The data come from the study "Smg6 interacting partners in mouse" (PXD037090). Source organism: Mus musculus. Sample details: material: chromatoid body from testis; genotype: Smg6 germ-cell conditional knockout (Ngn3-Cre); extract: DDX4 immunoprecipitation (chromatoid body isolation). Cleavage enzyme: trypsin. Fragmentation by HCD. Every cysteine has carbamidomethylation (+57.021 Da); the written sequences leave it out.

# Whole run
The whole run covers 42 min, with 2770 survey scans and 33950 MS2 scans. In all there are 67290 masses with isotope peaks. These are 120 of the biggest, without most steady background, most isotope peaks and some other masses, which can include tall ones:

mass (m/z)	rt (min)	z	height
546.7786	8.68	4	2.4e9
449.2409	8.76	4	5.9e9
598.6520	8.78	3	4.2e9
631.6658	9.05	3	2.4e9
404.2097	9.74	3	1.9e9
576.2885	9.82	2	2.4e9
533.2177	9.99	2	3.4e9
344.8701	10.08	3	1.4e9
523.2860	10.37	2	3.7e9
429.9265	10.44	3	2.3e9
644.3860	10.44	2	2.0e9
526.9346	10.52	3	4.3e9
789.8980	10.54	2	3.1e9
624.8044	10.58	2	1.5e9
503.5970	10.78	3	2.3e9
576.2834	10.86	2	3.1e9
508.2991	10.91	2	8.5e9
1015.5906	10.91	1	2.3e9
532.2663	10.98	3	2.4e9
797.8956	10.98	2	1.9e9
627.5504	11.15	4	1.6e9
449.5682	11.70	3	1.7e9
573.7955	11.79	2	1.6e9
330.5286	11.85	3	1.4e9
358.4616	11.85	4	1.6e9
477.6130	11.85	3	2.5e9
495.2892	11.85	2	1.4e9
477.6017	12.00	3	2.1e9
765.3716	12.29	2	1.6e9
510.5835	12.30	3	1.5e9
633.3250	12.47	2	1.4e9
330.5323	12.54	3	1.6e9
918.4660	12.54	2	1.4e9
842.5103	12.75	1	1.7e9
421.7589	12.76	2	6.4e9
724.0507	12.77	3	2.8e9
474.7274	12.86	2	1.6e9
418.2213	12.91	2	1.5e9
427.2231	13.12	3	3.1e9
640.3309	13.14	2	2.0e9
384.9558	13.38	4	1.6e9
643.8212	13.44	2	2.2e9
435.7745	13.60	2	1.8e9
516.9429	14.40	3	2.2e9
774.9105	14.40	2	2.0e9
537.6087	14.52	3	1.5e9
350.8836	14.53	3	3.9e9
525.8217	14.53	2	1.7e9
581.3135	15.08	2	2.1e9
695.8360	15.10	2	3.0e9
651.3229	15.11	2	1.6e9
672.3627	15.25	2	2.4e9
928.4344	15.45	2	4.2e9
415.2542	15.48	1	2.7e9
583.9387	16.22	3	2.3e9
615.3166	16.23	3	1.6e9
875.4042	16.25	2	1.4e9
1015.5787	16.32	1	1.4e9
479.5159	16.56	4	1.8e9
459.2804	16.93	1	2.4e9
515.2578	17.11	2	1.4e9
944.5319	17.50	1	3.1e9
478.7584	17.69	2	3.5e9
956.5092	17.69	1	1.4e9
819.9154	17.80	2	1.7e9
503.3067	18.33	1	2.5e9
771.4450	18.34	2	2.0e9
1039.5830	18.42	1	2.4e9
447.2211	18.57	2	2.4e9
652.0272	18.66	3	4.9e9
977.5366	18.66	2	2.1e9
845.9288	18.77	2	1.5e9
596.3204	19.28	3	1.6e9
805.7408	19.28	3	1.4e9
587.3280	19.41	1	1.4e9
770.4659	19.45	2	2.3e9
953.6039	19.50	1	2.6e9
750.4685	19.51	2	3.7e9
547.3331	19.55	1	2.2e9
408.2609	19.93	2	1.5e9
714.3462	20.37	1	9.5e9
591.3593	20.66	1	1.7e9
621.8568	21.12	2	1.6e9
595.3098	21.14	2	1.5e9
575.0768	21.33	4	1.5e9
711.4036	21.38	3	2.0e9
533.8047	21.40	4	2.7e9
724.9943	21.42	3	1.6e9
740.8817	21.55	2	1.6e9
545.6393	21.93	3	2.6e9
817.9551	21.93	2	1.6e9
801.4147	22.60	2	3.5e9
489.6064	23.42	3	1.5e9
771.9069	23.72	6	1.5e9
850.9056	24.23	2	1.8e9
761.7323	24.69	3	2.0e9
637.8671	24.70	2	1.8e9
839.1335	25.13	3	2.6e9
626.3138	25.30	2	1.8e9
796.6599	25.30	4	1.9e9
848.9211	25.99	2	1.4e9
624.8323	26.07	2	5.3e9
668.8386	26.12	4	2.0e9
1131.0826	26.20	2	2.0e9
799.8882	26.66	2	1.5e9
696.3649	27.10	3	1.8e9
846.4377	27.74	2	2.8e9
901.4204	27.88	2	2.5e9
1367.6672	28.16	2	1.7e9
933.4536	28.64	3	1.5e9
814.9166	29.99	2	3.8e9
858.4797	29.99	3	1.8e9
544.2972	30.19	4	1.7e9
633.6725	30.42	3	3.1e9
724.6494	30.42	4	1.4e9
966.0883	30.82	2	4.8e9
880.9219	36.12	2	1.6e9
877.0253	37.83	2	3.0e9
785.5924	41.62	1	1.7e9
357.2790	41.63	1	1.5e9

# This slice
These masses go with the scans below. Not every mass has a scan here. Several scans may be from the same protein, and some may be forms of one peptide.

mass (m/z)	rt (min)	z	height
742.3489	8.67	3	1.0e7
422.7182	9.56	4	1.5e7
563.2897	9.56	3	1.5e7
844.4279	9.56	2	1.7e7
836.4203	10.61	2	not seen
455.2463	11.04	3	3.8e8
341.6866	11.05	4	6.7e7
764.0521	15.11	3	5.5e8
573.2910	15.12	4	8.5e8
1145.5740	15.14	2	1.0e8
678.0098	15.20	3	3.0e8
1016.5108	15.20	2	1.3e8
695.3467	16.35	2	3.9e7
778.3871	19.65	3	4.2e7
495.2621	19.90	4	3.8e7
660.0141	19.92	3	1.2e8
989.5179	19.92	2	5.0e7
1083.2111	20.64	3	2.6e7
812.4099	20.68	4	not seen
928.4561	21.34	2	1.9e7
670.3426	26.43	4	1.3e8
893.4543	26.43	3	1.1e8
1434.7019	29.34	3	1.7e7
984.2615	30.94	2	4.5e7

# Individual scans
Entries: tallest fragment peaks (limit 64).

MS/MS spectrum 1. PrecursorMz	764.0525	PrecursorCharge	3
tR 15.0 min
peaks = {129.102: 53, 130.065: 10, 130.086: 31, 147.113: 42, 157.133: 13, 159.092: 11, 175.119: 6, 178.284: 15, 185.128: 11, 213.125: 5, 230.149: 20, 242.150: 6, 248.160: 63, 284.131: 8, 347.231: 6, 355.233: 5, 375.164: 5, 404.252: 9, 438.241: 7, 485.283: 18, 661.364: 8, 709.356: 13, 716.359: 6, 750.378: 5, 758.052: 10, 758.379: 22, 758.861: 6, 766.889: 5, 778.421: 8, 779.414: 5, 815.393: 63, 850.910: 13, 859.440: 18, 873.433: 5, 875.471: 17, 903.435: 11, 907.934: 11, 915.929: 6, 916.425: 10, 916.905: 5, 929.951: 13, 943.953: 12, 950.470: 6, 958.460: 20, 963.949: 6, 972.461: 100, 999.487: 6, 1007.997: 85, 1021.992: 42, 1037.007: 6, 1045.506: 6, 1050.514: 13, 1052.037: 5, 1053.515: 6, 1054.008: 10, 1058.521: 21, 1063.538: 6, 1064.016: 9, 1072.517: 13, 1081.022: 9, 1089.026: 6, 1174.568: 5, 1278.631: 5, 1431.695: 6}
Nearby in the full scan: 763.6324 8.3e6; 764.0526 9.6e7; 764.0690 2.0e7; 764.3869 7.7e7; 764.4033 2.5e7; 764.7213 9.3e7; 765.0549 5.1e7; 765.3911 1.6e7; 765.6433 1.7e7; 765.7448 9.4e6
Fragment matches:
  129.102 y1-H2O
  130.086 y1-NH3
  147.113 y1
  157.133 a2
  159.092 immonium W
  185.128 b2
  230.149 y2-H2O
  248.160 y2
  347.231 y3
  375.164 internal PYN
  404.252 y4
  485.283 b5
  661.364 y6
  709.356 b13 2+
  716.359 y13 2+
  758.052 precursor-H2O 3+
  758.379 precursor-NH3 3+
  815.393 b15 2+
  850.910 b16 2+
  859.440 b8
  873.433 y8
  903.435 y16 2+
  943.953 b17 2+
  963.949 b18-NH3 2+
  972.461 b18 2+
  1021.992 b19 2+
  1053.515 y19 2+
  1054.008 y19 2+ M+1
  1064.016 b20-NH3 2+
  1072.517 b20 2+
  1089.026 y20 2+
  1174.568 b11
  1431.695 y13
Peptide: IASGRPYNPSMSRPDAWGVTK
Estimated confidence: 0.99

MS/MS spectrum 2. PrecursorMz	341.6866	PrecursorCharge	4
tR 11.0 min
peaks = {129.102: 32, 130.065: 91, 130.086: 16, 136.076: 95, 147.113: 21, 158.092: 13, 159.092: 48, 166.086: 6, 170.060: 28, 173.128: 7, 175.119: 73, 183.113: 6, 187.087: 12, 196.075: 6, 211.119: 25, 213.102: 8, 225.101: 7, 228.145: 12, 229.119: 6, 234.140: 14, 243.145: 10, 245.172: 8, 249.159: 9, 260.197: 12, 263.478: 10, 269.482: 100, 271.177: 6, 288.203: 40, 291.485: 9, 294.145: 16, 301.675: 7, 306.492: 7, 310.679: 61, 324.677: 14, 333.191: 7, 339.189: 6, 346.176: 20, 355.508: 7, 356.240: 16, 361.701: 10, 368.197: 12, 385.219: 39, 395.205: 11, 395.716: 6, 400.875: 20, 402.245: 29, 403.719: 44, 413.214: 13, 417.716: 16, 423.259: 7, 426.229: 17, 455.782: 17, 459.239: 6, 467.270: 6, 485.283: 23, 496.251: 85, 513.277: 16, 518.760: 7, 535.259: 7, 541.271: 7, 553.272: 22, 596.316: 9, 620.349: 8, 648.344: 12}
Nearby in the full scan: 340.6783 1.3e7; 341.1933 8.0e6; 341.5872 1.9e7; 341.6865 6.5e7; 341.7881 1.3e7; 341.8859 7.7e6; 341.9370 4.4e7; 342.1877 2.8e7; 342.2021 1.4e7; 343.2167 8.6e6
Fragment matches:
  136.076 immonium Y
  158.092 y1-NH3
  159.092 immonium W
  175.119 y1
  211.119 b2-NH3
  228.145 b2
  234.140 b4-H2O 2+
  243.145 b4 2+
  271.177 y2-NH3
  288.203 y2
  324.677 b5 2+
  356.240 b3
  385.219 y3-NH3
  402.245 y3
  417.716 b6 2+
  467.270 b4-H2O
  485.283 b4
  513.277 y4-NH3
  620.349 a5
  648.344 b5
Peptide: ARKEYWQNLR
Estimated confidence: 0.99

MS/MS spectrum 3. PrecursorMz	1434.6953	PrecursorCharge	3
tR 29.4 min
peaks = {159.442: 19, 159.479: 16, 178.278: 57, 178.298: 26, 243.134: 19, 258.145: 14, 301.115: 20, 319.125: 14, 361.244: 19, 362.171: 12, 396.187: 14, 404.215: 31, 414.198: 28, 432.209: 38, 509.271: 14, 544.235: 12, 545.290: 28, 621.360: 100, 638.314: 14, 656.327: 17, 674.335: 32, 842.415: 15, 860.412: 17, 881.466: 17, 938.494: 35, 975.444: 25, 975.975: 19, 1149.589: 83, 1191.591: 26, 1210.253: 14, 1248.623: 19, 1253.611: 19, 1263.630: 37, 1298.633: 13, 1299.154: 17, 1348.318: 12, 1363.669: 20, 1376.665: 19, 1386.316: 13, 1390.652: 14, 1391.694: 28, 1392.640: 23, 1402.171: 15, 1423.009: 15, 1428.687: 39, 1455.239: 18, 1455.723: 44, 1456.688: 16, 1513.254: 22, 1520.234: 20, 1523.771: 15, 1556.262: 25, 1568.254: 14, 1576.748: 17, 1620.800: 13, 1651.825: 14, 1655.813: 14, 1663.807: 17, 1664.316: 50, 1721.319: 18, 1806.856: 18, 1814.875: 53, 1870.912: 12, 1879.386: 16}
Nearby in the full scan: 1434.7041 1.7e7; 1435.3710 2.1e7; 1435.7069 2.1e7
Fragment matches:
  243.134 internal LE
  258.145 internal SGL
  301.115 b4-H2O
  319.125 b4
  361.244 y3
  362.171 internal PYT
  404.215 a5
  414.198 b5-H2O
  432.209 b5
  545.290 b6
  621.360 y5
  656.327 b7-H2O
  674.335 b7
  842.415 b8-H2O
  860.412 b8
  881.466 y7
  938.494 y8
  975.444 b9
  975.975 y16 2+
  1149.589 y10
  1248.623 y21 2+
  1263.630 y11
  1299.154 y22 2+
  1363.669 y23 2+
  1376.665 y36 3+
  1390.652 b25 2+
  1392.640 b13
  1428.687 precursor-H2O 3+
  1455.723 y25 2+
  1513.254 y26 2+
  1520.234 b27 2+
  1568.254 b28-H2O 2+
  1576.748 b15
  1620.800 y28 2+
  1655.813 y29-NH3 2+
  1664.316 y29 2+
  1806.856 b17
  1814.875 y31 2+
  1870.912 y32-NH3 2+
  1879.386 y32 2+
Peptide: SSSGLLEWDSKSDALETLGFLN[Deamidated]HYQMKNPNGPYPYTLK
Estimated confidence: 0.65
Close rivals: SSSGLLEWDSKSDALETLGFLNHYQ[Deamidated]MKNPNGPYPYTLK - 0.15
The site of the modification is ambiguous.

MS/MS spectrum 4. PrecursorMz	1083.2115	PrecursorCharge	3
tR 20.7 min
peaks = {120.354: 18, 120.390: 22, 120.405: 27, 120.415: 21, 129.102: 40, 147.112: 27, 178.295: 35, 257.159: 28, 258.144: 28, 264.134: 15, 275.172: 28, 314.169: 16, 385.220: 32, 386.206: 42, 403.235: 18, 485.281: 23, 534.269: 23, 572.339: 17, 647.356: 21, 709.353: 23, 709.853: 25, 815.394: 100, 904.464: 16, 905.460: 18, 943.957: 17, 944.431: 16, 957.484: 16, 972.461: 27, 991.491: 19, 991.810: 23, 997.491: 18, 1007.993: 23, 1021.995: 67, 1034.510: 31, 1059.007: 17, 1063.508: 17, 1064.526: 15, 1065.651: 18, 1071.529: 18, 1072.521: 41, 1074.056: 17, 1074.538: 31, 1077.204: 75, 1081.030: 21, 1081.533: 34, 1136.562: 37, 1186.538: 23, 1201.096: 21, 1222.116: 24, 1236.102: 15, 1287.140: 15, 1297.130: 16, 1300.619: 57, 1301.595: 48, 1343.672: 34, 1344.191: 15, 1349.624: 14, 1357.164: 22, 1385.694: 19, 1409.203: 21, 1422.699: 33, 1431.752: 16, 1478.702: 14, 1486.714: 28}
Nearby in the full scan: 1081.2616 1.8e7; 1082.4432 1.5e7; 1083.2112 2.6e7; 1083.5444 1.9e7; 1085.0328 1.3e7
Fragment matches:
  129.102 y1-H2O
  147.112 y1
  257.159 y2-H2O
  258.144 y2-NH3
  275.172 y2
  314.169 internal AEL
  385.220 y3-H2O
  386.206 y3-NH3
  403.235 y3
  485.281 b5
  534.269 y4
  647.356 y5
  709.353 b13 2+
  709.853 b13 2+ M+1
  815.394 b15 2+
  943.957 b17 2+
  957.484 y9-H2O
  972.461 b18 2+
  1021.995 b19 2+
  1063.508 b20-H2O 2+
  1072.521 b20 2+
  1077.204 precursor-NH3 3+
  1136.562 b21 2+
  1236.102 b24 2+
  1300.619 b25 2+
  1357.164 b26 2+
  1422.699 b27 2+
  1486.714 b28 2+
Peptide: IASGRPYNPSMSRPDAWGVTKGAAELMQQK selected as M+1
Estimated confidence: 0.90

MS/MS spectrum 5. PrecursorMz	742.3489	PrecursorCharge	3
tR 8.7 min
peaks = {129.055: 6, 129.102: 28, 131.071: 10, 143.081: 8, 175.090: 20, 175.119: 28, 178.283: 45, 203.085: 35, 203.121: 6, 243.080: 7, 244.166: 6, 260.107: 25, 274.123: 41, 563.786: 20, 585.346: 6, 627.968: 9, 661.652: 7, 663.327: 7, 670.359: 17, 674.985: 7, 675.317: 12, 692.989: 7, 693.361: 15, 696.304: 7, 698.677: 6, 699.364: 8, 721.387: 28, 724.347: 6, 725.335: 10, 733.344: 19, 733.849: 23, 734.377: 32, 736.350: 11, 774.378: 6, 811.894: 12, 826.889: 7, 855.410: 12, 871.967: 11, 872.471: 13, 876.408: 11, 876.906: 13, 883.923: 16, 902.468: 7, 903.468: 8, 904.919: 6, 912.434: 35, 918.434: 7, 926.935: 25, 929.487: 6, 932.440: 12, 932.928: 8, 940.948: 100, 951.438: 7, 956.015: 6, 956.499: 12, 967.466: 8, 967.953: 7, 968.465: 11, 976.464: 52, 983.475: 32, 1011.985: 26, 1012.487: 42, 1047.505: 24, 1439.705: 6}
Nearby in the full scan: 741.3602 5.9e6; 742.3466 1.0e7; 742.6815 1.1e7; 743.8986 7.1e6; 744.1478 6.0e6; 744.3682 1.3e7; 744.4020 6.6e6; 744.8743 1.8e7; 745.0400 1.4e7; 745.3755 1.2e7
Fragment matches:
  129.102 y1-H2O
  175.090 a2
  203.085 b2
  244.166 y2
  274.123 b3
  585.346 y6
  663.327 y13 2+
  736.350 precursor-H2O 3+
  855.410 y18 2+
  883.923 y19 2+
  912.434 y20 2+
  932.440 y21-NH3 2+
  940.948 y21 2+
  967.466 y22-H2O 2+
  967.953 y22-NH3 2+
  976.464 y22 2+
  1011.985 y23 2+
  1012.487 y23 2+ M+1
  1047.505 y24 2+
Peptide: MAAAGGGGGGGRYYGGGNEGGRAPK
Estimated confidence: 0.90

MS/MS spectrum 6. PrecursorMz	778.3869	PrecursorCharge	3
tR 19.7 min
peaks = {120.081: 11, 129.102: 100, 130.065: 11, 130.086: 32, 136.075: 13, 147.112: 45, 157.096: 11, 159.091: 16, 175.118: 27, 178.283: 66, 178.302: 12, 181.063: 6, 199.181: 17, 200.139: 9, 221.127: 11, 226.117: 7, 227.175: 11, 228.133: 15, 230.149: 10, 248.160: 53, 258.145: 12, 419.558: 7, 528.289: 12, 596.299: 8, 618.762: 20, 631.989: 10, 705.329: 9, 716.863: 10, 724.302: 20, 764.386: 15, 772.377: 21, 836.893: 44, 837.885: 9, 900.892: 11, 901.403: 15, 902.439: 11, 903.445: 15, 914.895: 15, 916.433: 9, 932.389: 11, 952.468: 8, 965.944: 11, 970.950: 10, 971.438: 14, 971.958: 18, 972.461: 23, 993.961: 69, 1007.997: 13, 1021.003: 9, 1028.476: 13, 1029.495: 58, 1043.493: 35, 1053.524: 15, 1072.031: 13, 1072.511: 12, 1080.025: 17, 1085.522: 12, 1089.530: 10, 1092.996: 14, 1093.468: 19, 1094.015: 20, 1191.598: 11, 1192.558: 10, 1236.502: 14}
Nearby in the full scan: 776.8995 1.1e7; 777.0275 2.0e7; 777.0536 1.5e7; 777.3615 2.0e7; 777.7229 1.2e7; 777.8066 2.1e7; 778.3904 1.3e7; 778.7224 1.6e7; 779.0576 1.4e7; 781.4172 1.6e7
Fragment matches:
  129.102 a1
  130.086 y1-NH3
  136.075 immonium Y
  147.112 y1
  157.096 b1
  159.091 immonium W
  200.139 a2
  228.133 b2
  230.149 y2-H2O
  248.160 y2
  258.145 internal GVT
  528.289 b5
  772.377 precursor-H2O 3+
  836.893 b15 2+
  902.439 b8
  903.445 y16 2+
  993.961 b18 2+
  1043.493 b19 2+
  1053.524 y19 2+
  1080.025 y20-H2O 2+
  1085.522 b20-NH3 2+
  1094.015 b20 2+
Peptide: [Carbamyl]-IASGRPYNPSMSRPDAWGVTK
Estimated confidence: 0.35

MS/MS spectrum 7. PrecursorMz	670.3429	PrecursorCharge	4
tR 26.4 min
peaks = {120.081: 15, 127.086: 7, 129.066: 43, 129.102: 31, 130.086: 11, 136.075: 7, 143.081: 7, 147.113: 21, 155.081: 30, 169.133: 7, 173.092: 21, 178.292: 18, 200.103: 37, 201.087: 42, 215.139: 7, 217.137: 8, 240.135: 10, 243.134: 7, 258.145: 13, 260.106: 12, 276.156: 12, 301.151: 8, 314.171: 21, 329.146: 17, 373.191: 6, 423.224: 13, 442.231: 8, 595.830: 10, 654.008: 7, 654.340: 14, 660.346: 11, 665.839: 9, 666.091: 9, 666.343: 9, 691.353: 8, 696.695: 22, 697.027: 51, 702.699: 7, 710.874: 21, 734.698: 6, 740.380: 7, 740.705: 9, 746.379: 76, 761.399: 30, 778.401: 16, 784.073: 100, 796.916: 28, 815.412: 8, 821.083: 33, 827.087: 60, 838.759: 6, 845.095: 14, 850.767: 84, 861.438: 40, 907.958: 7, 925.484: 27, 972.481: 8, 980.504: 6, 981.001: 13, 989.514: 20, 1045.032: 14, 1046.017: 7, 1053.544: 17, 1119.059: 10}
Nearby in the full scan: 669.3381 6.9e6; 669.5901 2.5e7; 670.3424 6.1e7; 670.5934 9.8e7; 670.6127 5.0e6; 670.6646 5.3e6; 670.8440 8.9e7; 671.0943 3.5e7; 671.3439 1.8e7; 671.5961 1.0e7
Fragment matches:
  120.081 immonium F
  129.066 b2
  129.102 y1-H2O
  130.086 y1-NH3
  143.081 internal AA
  147.113 y1
  155.081 internal AT-H2O
  173.092 internal AT
  200.103 b3
  201.087 internal AE
  215.139 internal EL-CO
  243.134 internal EL
  258.145 y2-H2O
  260.106 internal MQ
  276.156 y2
  301.151 a4
  314.171 internal AEL
  329.146 b4
  373.191 internal LMQ
  423.224 y3
  442.231 b5
  595.830 y9 2+
  660.346 y10 2+
  665.839 precursor-H2O 4+
  666.091 precursor-NH3 4+
  666.343 precursor-NH3 4+ M+1
  702.699 y17 3+
  710.874 y11 2+
  746.379 y18 3+
  761.399 y12 2+
  784.073 y19 3+
  796.916 y13 2+
  827.087 y20 3+
  850.767 y21 3+
  861.438 y14 2+
  925.484 y15 2+
  980.504 y16-H2O 2+
  981.001 y16-NH3 2+
  989.514 y16 2+
  1045.032 y17-NH3 2+
  1053.544 y17 2+
  1119.059 y18 2+
Peptide: GAAELMQQKEATTEQQLRELFEK
Estimated confidence: 0.99

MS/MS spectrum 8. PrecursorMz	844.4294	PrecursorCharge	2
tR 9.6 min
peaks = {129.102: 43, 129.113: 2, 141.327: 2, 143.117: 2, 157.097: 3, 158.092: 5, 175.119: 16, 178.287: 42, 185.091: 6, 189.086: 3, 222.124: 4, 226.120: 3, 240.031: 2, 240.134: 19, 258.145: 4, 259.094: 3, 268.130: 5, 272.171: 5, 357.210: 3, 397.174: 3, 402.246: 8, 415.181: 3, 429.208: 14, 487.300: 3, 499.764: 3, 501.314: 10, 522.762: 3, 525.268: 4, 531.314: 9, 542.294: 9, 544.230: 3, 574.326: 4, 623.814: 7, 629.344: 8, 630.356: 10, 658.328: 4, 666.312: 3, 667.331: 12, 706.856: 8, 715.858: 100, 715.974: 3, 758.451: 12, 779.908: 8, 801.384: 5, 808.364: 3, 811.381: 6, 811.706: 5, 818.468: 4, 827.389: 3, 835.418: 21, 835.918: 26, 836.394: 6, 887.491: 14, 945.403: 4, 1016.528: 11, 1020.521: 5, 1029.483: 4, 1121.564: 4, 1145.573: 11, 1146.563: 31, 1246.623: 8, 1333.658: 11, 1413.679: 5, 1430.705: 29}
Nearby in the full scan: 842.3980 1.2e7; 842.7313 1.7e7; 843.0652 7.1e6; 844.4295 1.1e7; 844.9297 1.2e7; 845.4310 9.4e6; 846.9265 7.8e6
Fragment matches:
  129.102 internal VG-CO
  129.113 immonium R
  157.097 internal VG
  158.092 y1-NH3
  175.119 y1
  185.091 internal PS
  189.086 internal ST
  240.134 b2-H2O
  258.145 b2
  259.094 internal EE
  357.210 internal KEV
  402.246 y4
  415.181 internal PSTE
  499.764 y9-H2O 2+
  501.314 y5
  525.268 b5-H2O
  623.814 y11 2+
  630.356 y6
  658.328 y12-H2O 2+
  667.331 y12 2+
  706.856 y13-H2O 2+
  715.858 y13 2+
  758.451 y7
  779.908 y14 2+
  835.418 precursor-H2O 2+
  835.918 precursor-NH3 2+
  887.491 y8
  1016.528 y9
  1145.573 y10
  1246.623 y11
  1333.658 y12
  1413.679 y13-NH3
  1430.705 y13
Peptide: EKPSTEEEKEVGGLR
Estimated confidence: 0.99

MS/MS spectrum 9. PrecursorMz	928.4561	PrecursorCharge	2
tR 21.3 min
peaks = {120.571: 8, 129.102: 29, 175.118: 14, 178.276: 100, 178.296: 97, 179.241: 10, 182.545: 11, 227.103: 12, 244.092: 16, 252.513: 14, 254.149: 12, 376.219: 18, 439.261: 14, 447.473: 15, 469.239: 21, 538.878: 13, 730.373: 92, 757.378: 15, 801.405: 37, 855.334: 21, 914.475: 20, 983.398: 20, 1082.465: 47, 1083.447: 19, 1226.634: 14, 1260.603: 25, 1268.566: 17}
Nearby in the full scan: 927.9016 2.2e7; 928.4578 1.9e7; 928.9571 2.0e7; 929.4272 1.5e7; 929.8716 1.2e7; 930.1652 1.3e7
Fragment matches: no ion series assigned
Peptide: unassigned

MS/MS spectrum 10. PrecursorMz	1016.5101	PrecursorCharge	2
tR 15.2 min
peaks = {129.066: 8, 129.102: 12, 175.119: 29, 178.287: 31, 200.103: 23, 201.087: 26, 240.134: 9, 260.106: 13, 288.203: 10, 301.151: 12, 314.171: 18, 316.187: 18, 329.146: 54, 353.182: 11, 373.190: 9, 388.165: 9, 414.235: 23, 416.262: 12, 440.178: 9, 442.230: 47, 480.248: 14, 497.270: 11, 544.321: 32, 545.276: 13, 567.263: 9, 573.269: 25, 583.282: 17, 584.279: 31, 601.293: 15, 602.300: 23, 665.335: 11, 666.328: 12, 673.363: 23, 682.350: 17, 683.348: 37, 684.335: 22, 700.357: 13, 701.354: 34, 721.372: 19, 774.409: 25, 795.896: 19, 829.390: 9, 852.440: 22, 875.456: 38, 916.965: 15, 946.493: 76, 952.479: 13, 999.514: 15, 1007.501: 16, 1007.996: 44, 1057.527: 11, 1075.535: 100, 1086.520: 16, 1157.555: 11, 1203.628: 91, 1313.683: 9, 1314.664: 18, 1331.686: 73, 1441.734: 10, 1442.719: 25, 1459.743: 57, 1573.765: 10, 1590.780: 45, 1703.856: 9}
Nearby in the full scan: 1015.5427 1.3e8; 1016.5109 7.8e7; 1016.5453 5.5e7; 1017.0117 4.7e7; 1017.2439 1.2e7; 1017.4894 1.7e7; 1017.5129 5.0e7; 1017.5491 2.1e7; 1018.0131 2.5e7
Against scan 7, this peptide measures about 646.34 Da lighter. Recurring here: scan 7's b2, b3, b4 and b5. Shifted by that mass, divided by the ion's charge: scan 7's y18 2+ to 795.896 (y13 2+ here).
Fragment matches:
  129.066 b2
  175.119 y1
  200.103 b3
  201.087 internal AE
  260.106 internal MQ
  288.203 y2
  301.151 a4
  314.171 internal AEL
  329.146 b4
  373.190 internal LMQ
  388.165 internal MQQ
  414.235 a5
  416.262 y3
  442.230 b5
  544.321 y4
  545.276 a6
  573.269 b6
  673.363 y5
  721.372 y12-H2O 2+
  774.409 y6
  795.896 y13 2+
  829.390 b8
  852.440 y14 2+
  875.456 y7
  916.965 y15 2+
  946.493 y8
  952.479 y16 2+
  1007.501 precursor-H2O 2+
  1007.996 precursor-NH3 2+
  1057.527 y9-H2O
  1075.535 y9
  1086.520 b10
  1157.555 b11
  1203.628 y10
  1313.683 y11-H2O
  1314.664 y11-NH3
  1331.686 y11
  1441.734 y12-H2O
  1442.719 y12-NH3
  1459.743 y12
  1573.765 y13-NH3
  1590.780 y13
  1703.856 y14
Peptide: GAAELMQQKEATTEQQLR
Estimated confidence: 0.99

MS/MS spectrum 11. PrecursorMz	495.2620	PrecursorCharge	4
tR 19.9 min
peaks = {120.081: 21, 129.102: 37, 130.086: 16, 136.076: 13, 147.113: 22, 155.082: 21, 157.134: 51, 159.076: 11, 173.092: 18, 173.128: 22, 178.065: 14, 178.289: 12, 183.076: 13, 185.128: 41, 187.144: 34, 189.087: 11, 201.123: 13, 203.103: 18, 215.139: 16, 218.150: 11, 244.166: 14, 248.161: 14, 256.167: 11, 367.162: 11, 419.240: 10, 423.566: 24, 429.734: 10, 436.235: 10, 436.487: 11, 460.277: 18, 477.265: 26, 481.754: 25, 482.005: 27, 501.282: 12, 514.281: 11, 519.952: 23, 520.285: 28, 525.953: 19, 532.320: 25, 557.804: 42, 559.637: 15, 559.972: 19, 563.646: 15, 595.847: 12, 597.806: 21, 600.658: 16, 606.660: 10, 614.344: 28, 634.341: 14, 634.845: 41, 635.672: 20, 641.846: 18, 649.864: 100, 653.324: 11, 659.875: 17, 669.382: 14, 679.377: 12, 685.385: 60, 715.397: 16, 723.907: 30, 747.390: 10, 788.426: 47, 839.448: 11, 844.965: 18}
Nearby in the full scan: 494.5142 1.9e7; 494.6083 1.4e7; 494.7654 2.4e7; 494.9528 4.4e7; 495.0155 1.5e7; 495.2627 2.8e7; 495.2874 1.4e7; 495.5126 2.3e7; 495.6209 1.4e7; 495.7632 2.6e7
Fragment matches:
  120.081 immonium F
  129.102 y1-H2O
  130.086 y1-NH3
  147.113 y1
  173.092 a2
  183.076 b2-H2O
  525.953 y12 3+
  559.637 y13 3+
  559.972 y13 3+ M+1
  595.847 y9 2+
  659.875 y10 2+
  679.377 y5
  715.397 y11-NH3 2+
  723.907 y11 2+
  788.426 y12 2+
Peptide: EATTEQQLRELFEKQK
Estimated confidence: 0.90

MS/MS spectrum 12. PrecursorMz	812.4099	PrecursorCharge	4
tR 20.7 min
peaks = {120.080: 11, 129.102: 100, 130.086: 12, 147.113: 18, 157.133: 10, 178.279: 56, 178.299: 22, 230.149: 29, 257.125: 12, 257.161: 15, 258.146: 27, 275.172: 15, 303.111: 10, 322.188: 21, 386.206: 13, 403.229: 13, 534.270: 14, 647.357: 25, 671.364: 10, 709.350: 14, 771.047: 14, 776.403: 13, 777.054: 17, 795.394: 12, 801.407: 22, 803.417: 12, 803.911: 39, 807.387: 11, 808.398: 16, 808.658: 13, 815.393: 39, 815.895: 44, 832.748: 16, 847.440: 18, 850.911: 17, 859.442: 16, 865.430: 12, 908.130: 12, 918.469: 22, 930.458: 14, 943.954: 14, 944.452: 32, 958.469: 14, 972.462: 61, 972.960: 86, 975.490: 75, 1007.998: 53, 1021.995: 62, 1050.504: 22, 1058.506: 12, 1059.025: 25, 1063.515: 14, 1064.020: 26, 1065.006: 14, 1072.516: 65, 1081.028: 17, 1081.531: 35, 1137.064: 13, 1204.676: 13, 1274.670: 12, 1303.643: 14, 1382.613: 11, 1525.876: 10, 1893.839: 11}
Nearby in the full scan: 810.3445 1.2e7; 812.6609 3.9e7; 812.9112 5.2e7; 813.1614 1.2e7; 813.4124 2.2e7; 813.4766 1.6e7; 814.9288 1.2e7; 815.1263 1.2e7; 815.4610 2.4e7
Relative to scan 1, this peptide measures about 956.47 Da heavier. The peaks in common include that scan's b13 2+, b15 2+, b16 2+, b17 2+, b18 2+, b19 2+, b20 2+ and y1.
Fragment matches:
  129.102 y1-H2O
  130.086 y1-NH3
  147.113 y1
  157.133 a2
  230.149 internal TK
  257.125 internal QQ
  257.161 y2-H2O
  258.146 y2-NH3
  275.172 y2
  386.206 y3-NH3
  403.229 y3
  534.270 y4
  647.357 y5
  709.350 b13 2+
  776.403 y6
  777.054 b22 3+
  815.393 b15 2+
  815.895 b15 2+ M+1
  847.440 y7
  850.911 b16 2+
  859.442 b8
  918.469 y8
  943.954 b17 2+
  958.469 y9-NH3
  972.462 b18 2+
  972.960 b18 2+ M+1
  975.490 y9
  1021.995 b19 2+
  1063.515 b20-H2O 2+
  1064.020 b20-H2O 2+ M+1
  1072.516 b20 2+
  1137.064 y21-H2O 2+
Peptide: IASGRPYNPSMSRPDAWGVTKGAAELMQQK
Estimated confidence: 0.99

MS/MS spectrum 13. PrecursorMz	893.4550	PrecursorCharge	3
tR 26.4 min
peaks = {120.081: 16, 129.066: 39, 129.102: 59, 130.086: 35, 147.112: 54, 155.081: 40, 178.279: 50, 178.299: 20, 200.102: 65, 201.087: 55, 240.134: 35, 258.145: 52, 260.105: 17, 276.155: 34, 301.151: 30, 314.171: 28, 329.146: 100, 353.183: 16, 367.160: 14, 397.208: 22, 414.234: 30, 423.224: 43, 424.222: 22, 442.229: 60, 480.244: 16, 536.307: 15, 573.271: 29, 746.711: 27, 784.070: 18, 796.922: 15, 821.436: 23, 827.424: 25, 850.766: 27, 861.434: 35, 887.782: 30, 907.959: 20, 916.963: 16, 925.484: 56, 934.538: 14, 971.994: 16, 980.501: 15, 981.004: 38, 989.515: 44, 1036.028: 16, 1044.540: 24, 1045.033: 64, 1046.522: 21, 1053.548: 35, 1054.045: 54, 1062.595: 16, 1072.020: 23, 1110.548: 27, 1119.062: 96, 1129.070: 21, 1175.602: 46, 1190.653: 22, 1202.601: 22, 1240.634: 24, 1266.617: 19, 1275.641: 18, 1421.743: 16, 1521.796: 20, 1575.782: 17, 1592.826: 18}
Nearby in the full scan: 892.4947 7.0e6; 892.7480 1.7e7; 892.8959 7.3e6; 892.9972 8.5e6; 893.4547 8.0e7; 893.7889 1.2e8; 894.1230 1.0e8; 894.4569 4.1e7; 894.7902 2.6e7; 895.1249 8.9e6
The same neutral mass as scan 7, at another charge and at about the same time. The peaks in common include that scan's y3, y13 2+, y14 2+, y15 2+, y16 2+, y17 2+, y18 2+ and y21 3+.
Fragment matches:
  120.081 immonium F
  129.066 b2
  129.102 y1-H2O
  130.086 y1-NH3
  147.112 y1
  200.102 b3
  201.087 internal AE
  258.145 y2-H2O
  260.105 internal MQ
  276.155 y2
  301.151 a4
  314.171 internal AEL
  329.146 b4
  414.234 a5
  423.224 y3
  424.222 b5-H2O
  442.229 b5
  536.307 y4
  573.271 b6
  796.922 y13 2+
  850.766 y21 3+
  861.434 y14 2+
  887.782 precursor-NH3 3+
  916.963 y15-NH3 2+
  925.484 y15 2+
  934.538 y7
  980.501 y16-H2O 2+
  981.004 y16-NH3 2+
  989.515 y16 2+
  1044.540 y17-H2O 2+
  1045.033 y17-NH3 2+
  1053.548 y17 2+
  1054.045 y17 2+ M+1
  1062.595 y8
  1072.020 b19 2+
  1110.548 y18-NH3 2+
  1119.062 y18 2+
  1175.602 y19 2+
  1190.653 y9
  1266.617 b22 2+
  1275.641 y21 2+
  1521.796 y12
  1575.782 y13-NH3
  1592.826 y13
Peptide: GAAELMQQKEATTEQQLRELFEK
Estimated confidence: 0.99

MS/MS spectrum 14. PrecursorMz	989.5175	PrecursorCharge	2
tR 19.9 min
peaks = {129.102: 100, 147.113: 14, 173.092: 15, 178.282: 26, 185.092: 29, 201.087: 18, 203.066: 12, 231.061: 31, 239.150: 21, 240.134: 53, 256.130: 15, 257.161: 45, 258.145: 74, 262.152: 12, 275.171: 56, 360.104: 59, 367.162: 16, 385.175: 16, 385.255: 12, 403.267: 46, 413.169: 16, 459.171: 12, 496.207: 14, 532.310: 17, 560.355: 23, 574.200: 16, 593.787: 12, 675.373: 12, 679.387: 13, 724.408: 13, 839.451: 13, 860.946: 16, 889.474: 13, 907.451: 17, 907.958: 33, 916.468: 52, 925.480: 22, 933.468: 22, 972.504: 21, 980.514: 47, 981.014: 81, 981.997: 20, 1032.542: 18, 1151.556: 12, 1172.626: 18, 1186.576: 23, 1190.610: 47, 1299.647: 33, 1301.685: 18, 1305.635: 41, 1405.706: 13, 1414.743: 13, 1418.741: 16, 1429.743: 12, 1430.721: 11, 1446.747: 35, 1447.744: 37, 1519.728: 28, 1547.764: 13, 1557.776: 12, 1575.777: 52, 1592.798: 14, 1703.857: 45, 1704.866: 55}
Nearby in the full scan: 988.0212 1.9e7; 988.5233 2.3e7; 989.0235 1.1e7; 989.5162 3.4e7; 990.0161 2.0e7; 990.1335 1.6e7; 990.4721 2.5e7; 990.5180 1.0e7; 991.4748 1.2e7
Fragment matches:
  129.102 y1-H2O
  147.113 y1
  173.092 a2
  201.087 b2
  257.161 y2-H2O
  258.145 y2-NH3
  275.171 y2
  385.175 b4-H2O
  385.255 y3-H2O
  403.267 y3
  532.310 y4
  593.787 b10 2+
  679.387 y5
  889.474 y14 2+
  907.451 b15-H2O 2+
  907.958 b15-NH3 2+
  916.468 b15 2+
  980.514 precursor-H2O 2+
  981.014 precursor-NH3 2+
  1186.576 b10
  1299.647 b11
  1446.747 b12
  1447.744 b12 M+1
  1547.764 a13
  1557.776 b13-H2O
  1575.777 b13
  1703.857 b14
  1704.866 b14 M+1
Peptide: EATTEQQLRELFEKQK
Estimated confidence: 0.90

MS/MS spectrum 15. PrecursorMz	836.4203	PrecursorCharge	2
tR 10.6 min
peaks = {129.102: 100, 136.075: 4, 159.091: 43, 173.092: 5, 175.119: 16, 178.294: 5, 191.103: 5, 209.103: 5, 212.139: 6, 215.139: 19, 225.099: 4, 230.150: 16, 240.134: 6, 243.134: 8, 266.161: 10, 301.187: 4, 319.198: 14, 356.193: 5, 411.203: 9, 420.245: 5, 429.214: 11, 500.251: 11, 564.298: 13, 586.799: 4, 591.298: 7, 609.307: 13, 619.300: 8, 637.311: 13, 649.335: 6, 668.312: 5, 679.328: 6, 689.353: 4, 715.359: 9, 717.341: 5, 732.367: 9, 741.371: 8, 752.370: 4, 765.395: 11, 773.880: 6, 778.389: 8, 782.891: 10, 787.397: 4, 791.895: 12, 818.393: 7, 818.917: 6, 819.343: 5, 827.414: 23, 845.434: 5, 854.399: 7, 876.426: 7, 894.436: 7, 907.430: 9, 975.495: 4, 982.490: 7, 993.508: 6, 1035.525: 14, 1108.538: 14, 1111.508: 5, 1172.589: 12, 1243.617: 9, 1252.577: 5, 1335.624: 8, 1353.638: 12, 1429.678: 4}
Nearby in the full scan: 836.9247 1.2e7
Fragment matches:
  159.091 immonium W
  173.092 y2-H2O
  191.103 y2
  209.103 internal AH
  212.139 internal TK-H2O
  215.139 a2
  230.150 internal TK
  243.134 b2
  266.161 internal HK
  301.187 y3-H2O
  319.198 y3
  411.203 b3-H2O
  420.245 y4
  429.214 b3
  500.251 b4
  564.298 y6
  586.799 y11 2+
  619.300 b5-H2O
  637.311 b5
  668.312 b12-H2O 2+
  679.328 y7
  715.359 y13 2+
  732.367 b13-H2O 2+
  741.371 b13 2+
  765.395 b6
  778.389 y8
  782.891 b14-H2O 2+
  791.895 b14 2+
  827.414 precursor-H2O 2+
  876.426 b7-H2O
  894.436 b7
  907.430 y9
  975.495 b8-H2O
  993.508 b8
  1035.525 y10
  1108.538 b9
  1172.589 y11
  1243.617 y12
  1252.577 b11
  1335.624 b12-H2O
  1353.638 b12
Peptide: ELWAHKEVDSGTKTA
Estimated confidence: 0.99

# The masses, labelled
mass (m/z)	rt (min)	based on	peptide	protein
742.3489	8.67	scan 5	MAAAGGGGGGGRYYGGGNEGGRAPK	Hnrnpl
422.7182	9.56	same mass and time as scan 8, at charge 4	EKPSTEEEKEVGGLR	Slc39a7
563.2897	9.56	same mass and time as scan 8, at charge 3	EKPSTEEEKEVGGLR	Slc39a7
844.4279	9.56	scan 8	EKPSTEEEKEVGGLR	Slc39a7
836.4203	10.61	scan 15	ELWAHKEVDSGTKTA	Limd2
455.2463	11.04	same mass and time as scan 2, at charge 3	ARKEYWQNLR	Bhmt
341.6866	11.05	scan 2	ARKEYWQNLR	Bhmt
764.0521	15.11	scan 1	IASGRPYNPSMSRPDAWGVTK	Bhmt
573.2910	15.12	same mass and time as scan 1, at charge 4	IASGRPYNPSMSRPDAWGVTK	Bhmt
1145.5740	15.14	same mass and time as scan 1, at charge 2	IASGRPYNPSMSRPDAWGVTK	Bhmt
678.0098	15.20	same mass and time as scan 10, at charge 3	GAAELMQQKEATTEQQLR	Bhmt
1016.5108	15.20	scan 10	GAAELMQQKEATTEQQLR	Bhmt
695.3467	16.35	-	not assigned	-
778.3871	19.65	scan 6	[Carbamyl]-IASGRPYNPSMSRPDAWGVTK (only a guess)	Bhmt, if the peptide is right
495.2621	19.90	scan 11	EATTEQQLRELFEKQK	Bhmt
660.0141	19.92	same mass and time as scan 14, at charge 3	EATTEQQLRELFEKQK	Bhmt
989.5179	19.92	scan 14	EATTEQQLRELFEKQK	Bhmt
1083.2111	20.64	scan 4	IASGRPYNPSMSRPDAWGVTKGAAELMQQK selected as M+1	Bhmt
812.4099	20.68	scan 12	IASGRPYNPSMSRPDAWGVTKGAAELMQQK	Bhmt
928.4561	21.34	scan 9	not assigned	-
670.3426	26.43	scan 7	GAAELMQQKEATTEQQLRELFEK	Bhmt
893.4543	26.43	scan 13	GAAELMQQKEATTEQQLRELFEK	Bhmt
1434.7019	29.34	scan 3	SSSGLLEWDSKSDALETLGFLN[Deamidated]HYQMKNPNGPYPYTLK (site uncertain)	Hnrnpl
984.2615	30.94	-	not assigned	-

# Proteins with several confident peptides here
- Scans 1, 2, 4, 7, 10, 11, 12, 13 and 14: 6 peptides of Betaine--homocysteine S-methyltransferase 1 (Bhmt, O35490). These scans cover residues 347-402 of its 407 residues. Scan 6 may belong here too.
- Scans 3 and 5: 2 peptides of Heterogeneous nuclear ribonucleoprotein L (Hnrnpl, Q8R081). These scans cover residues 35-59 and 539-576 of its 586 residues.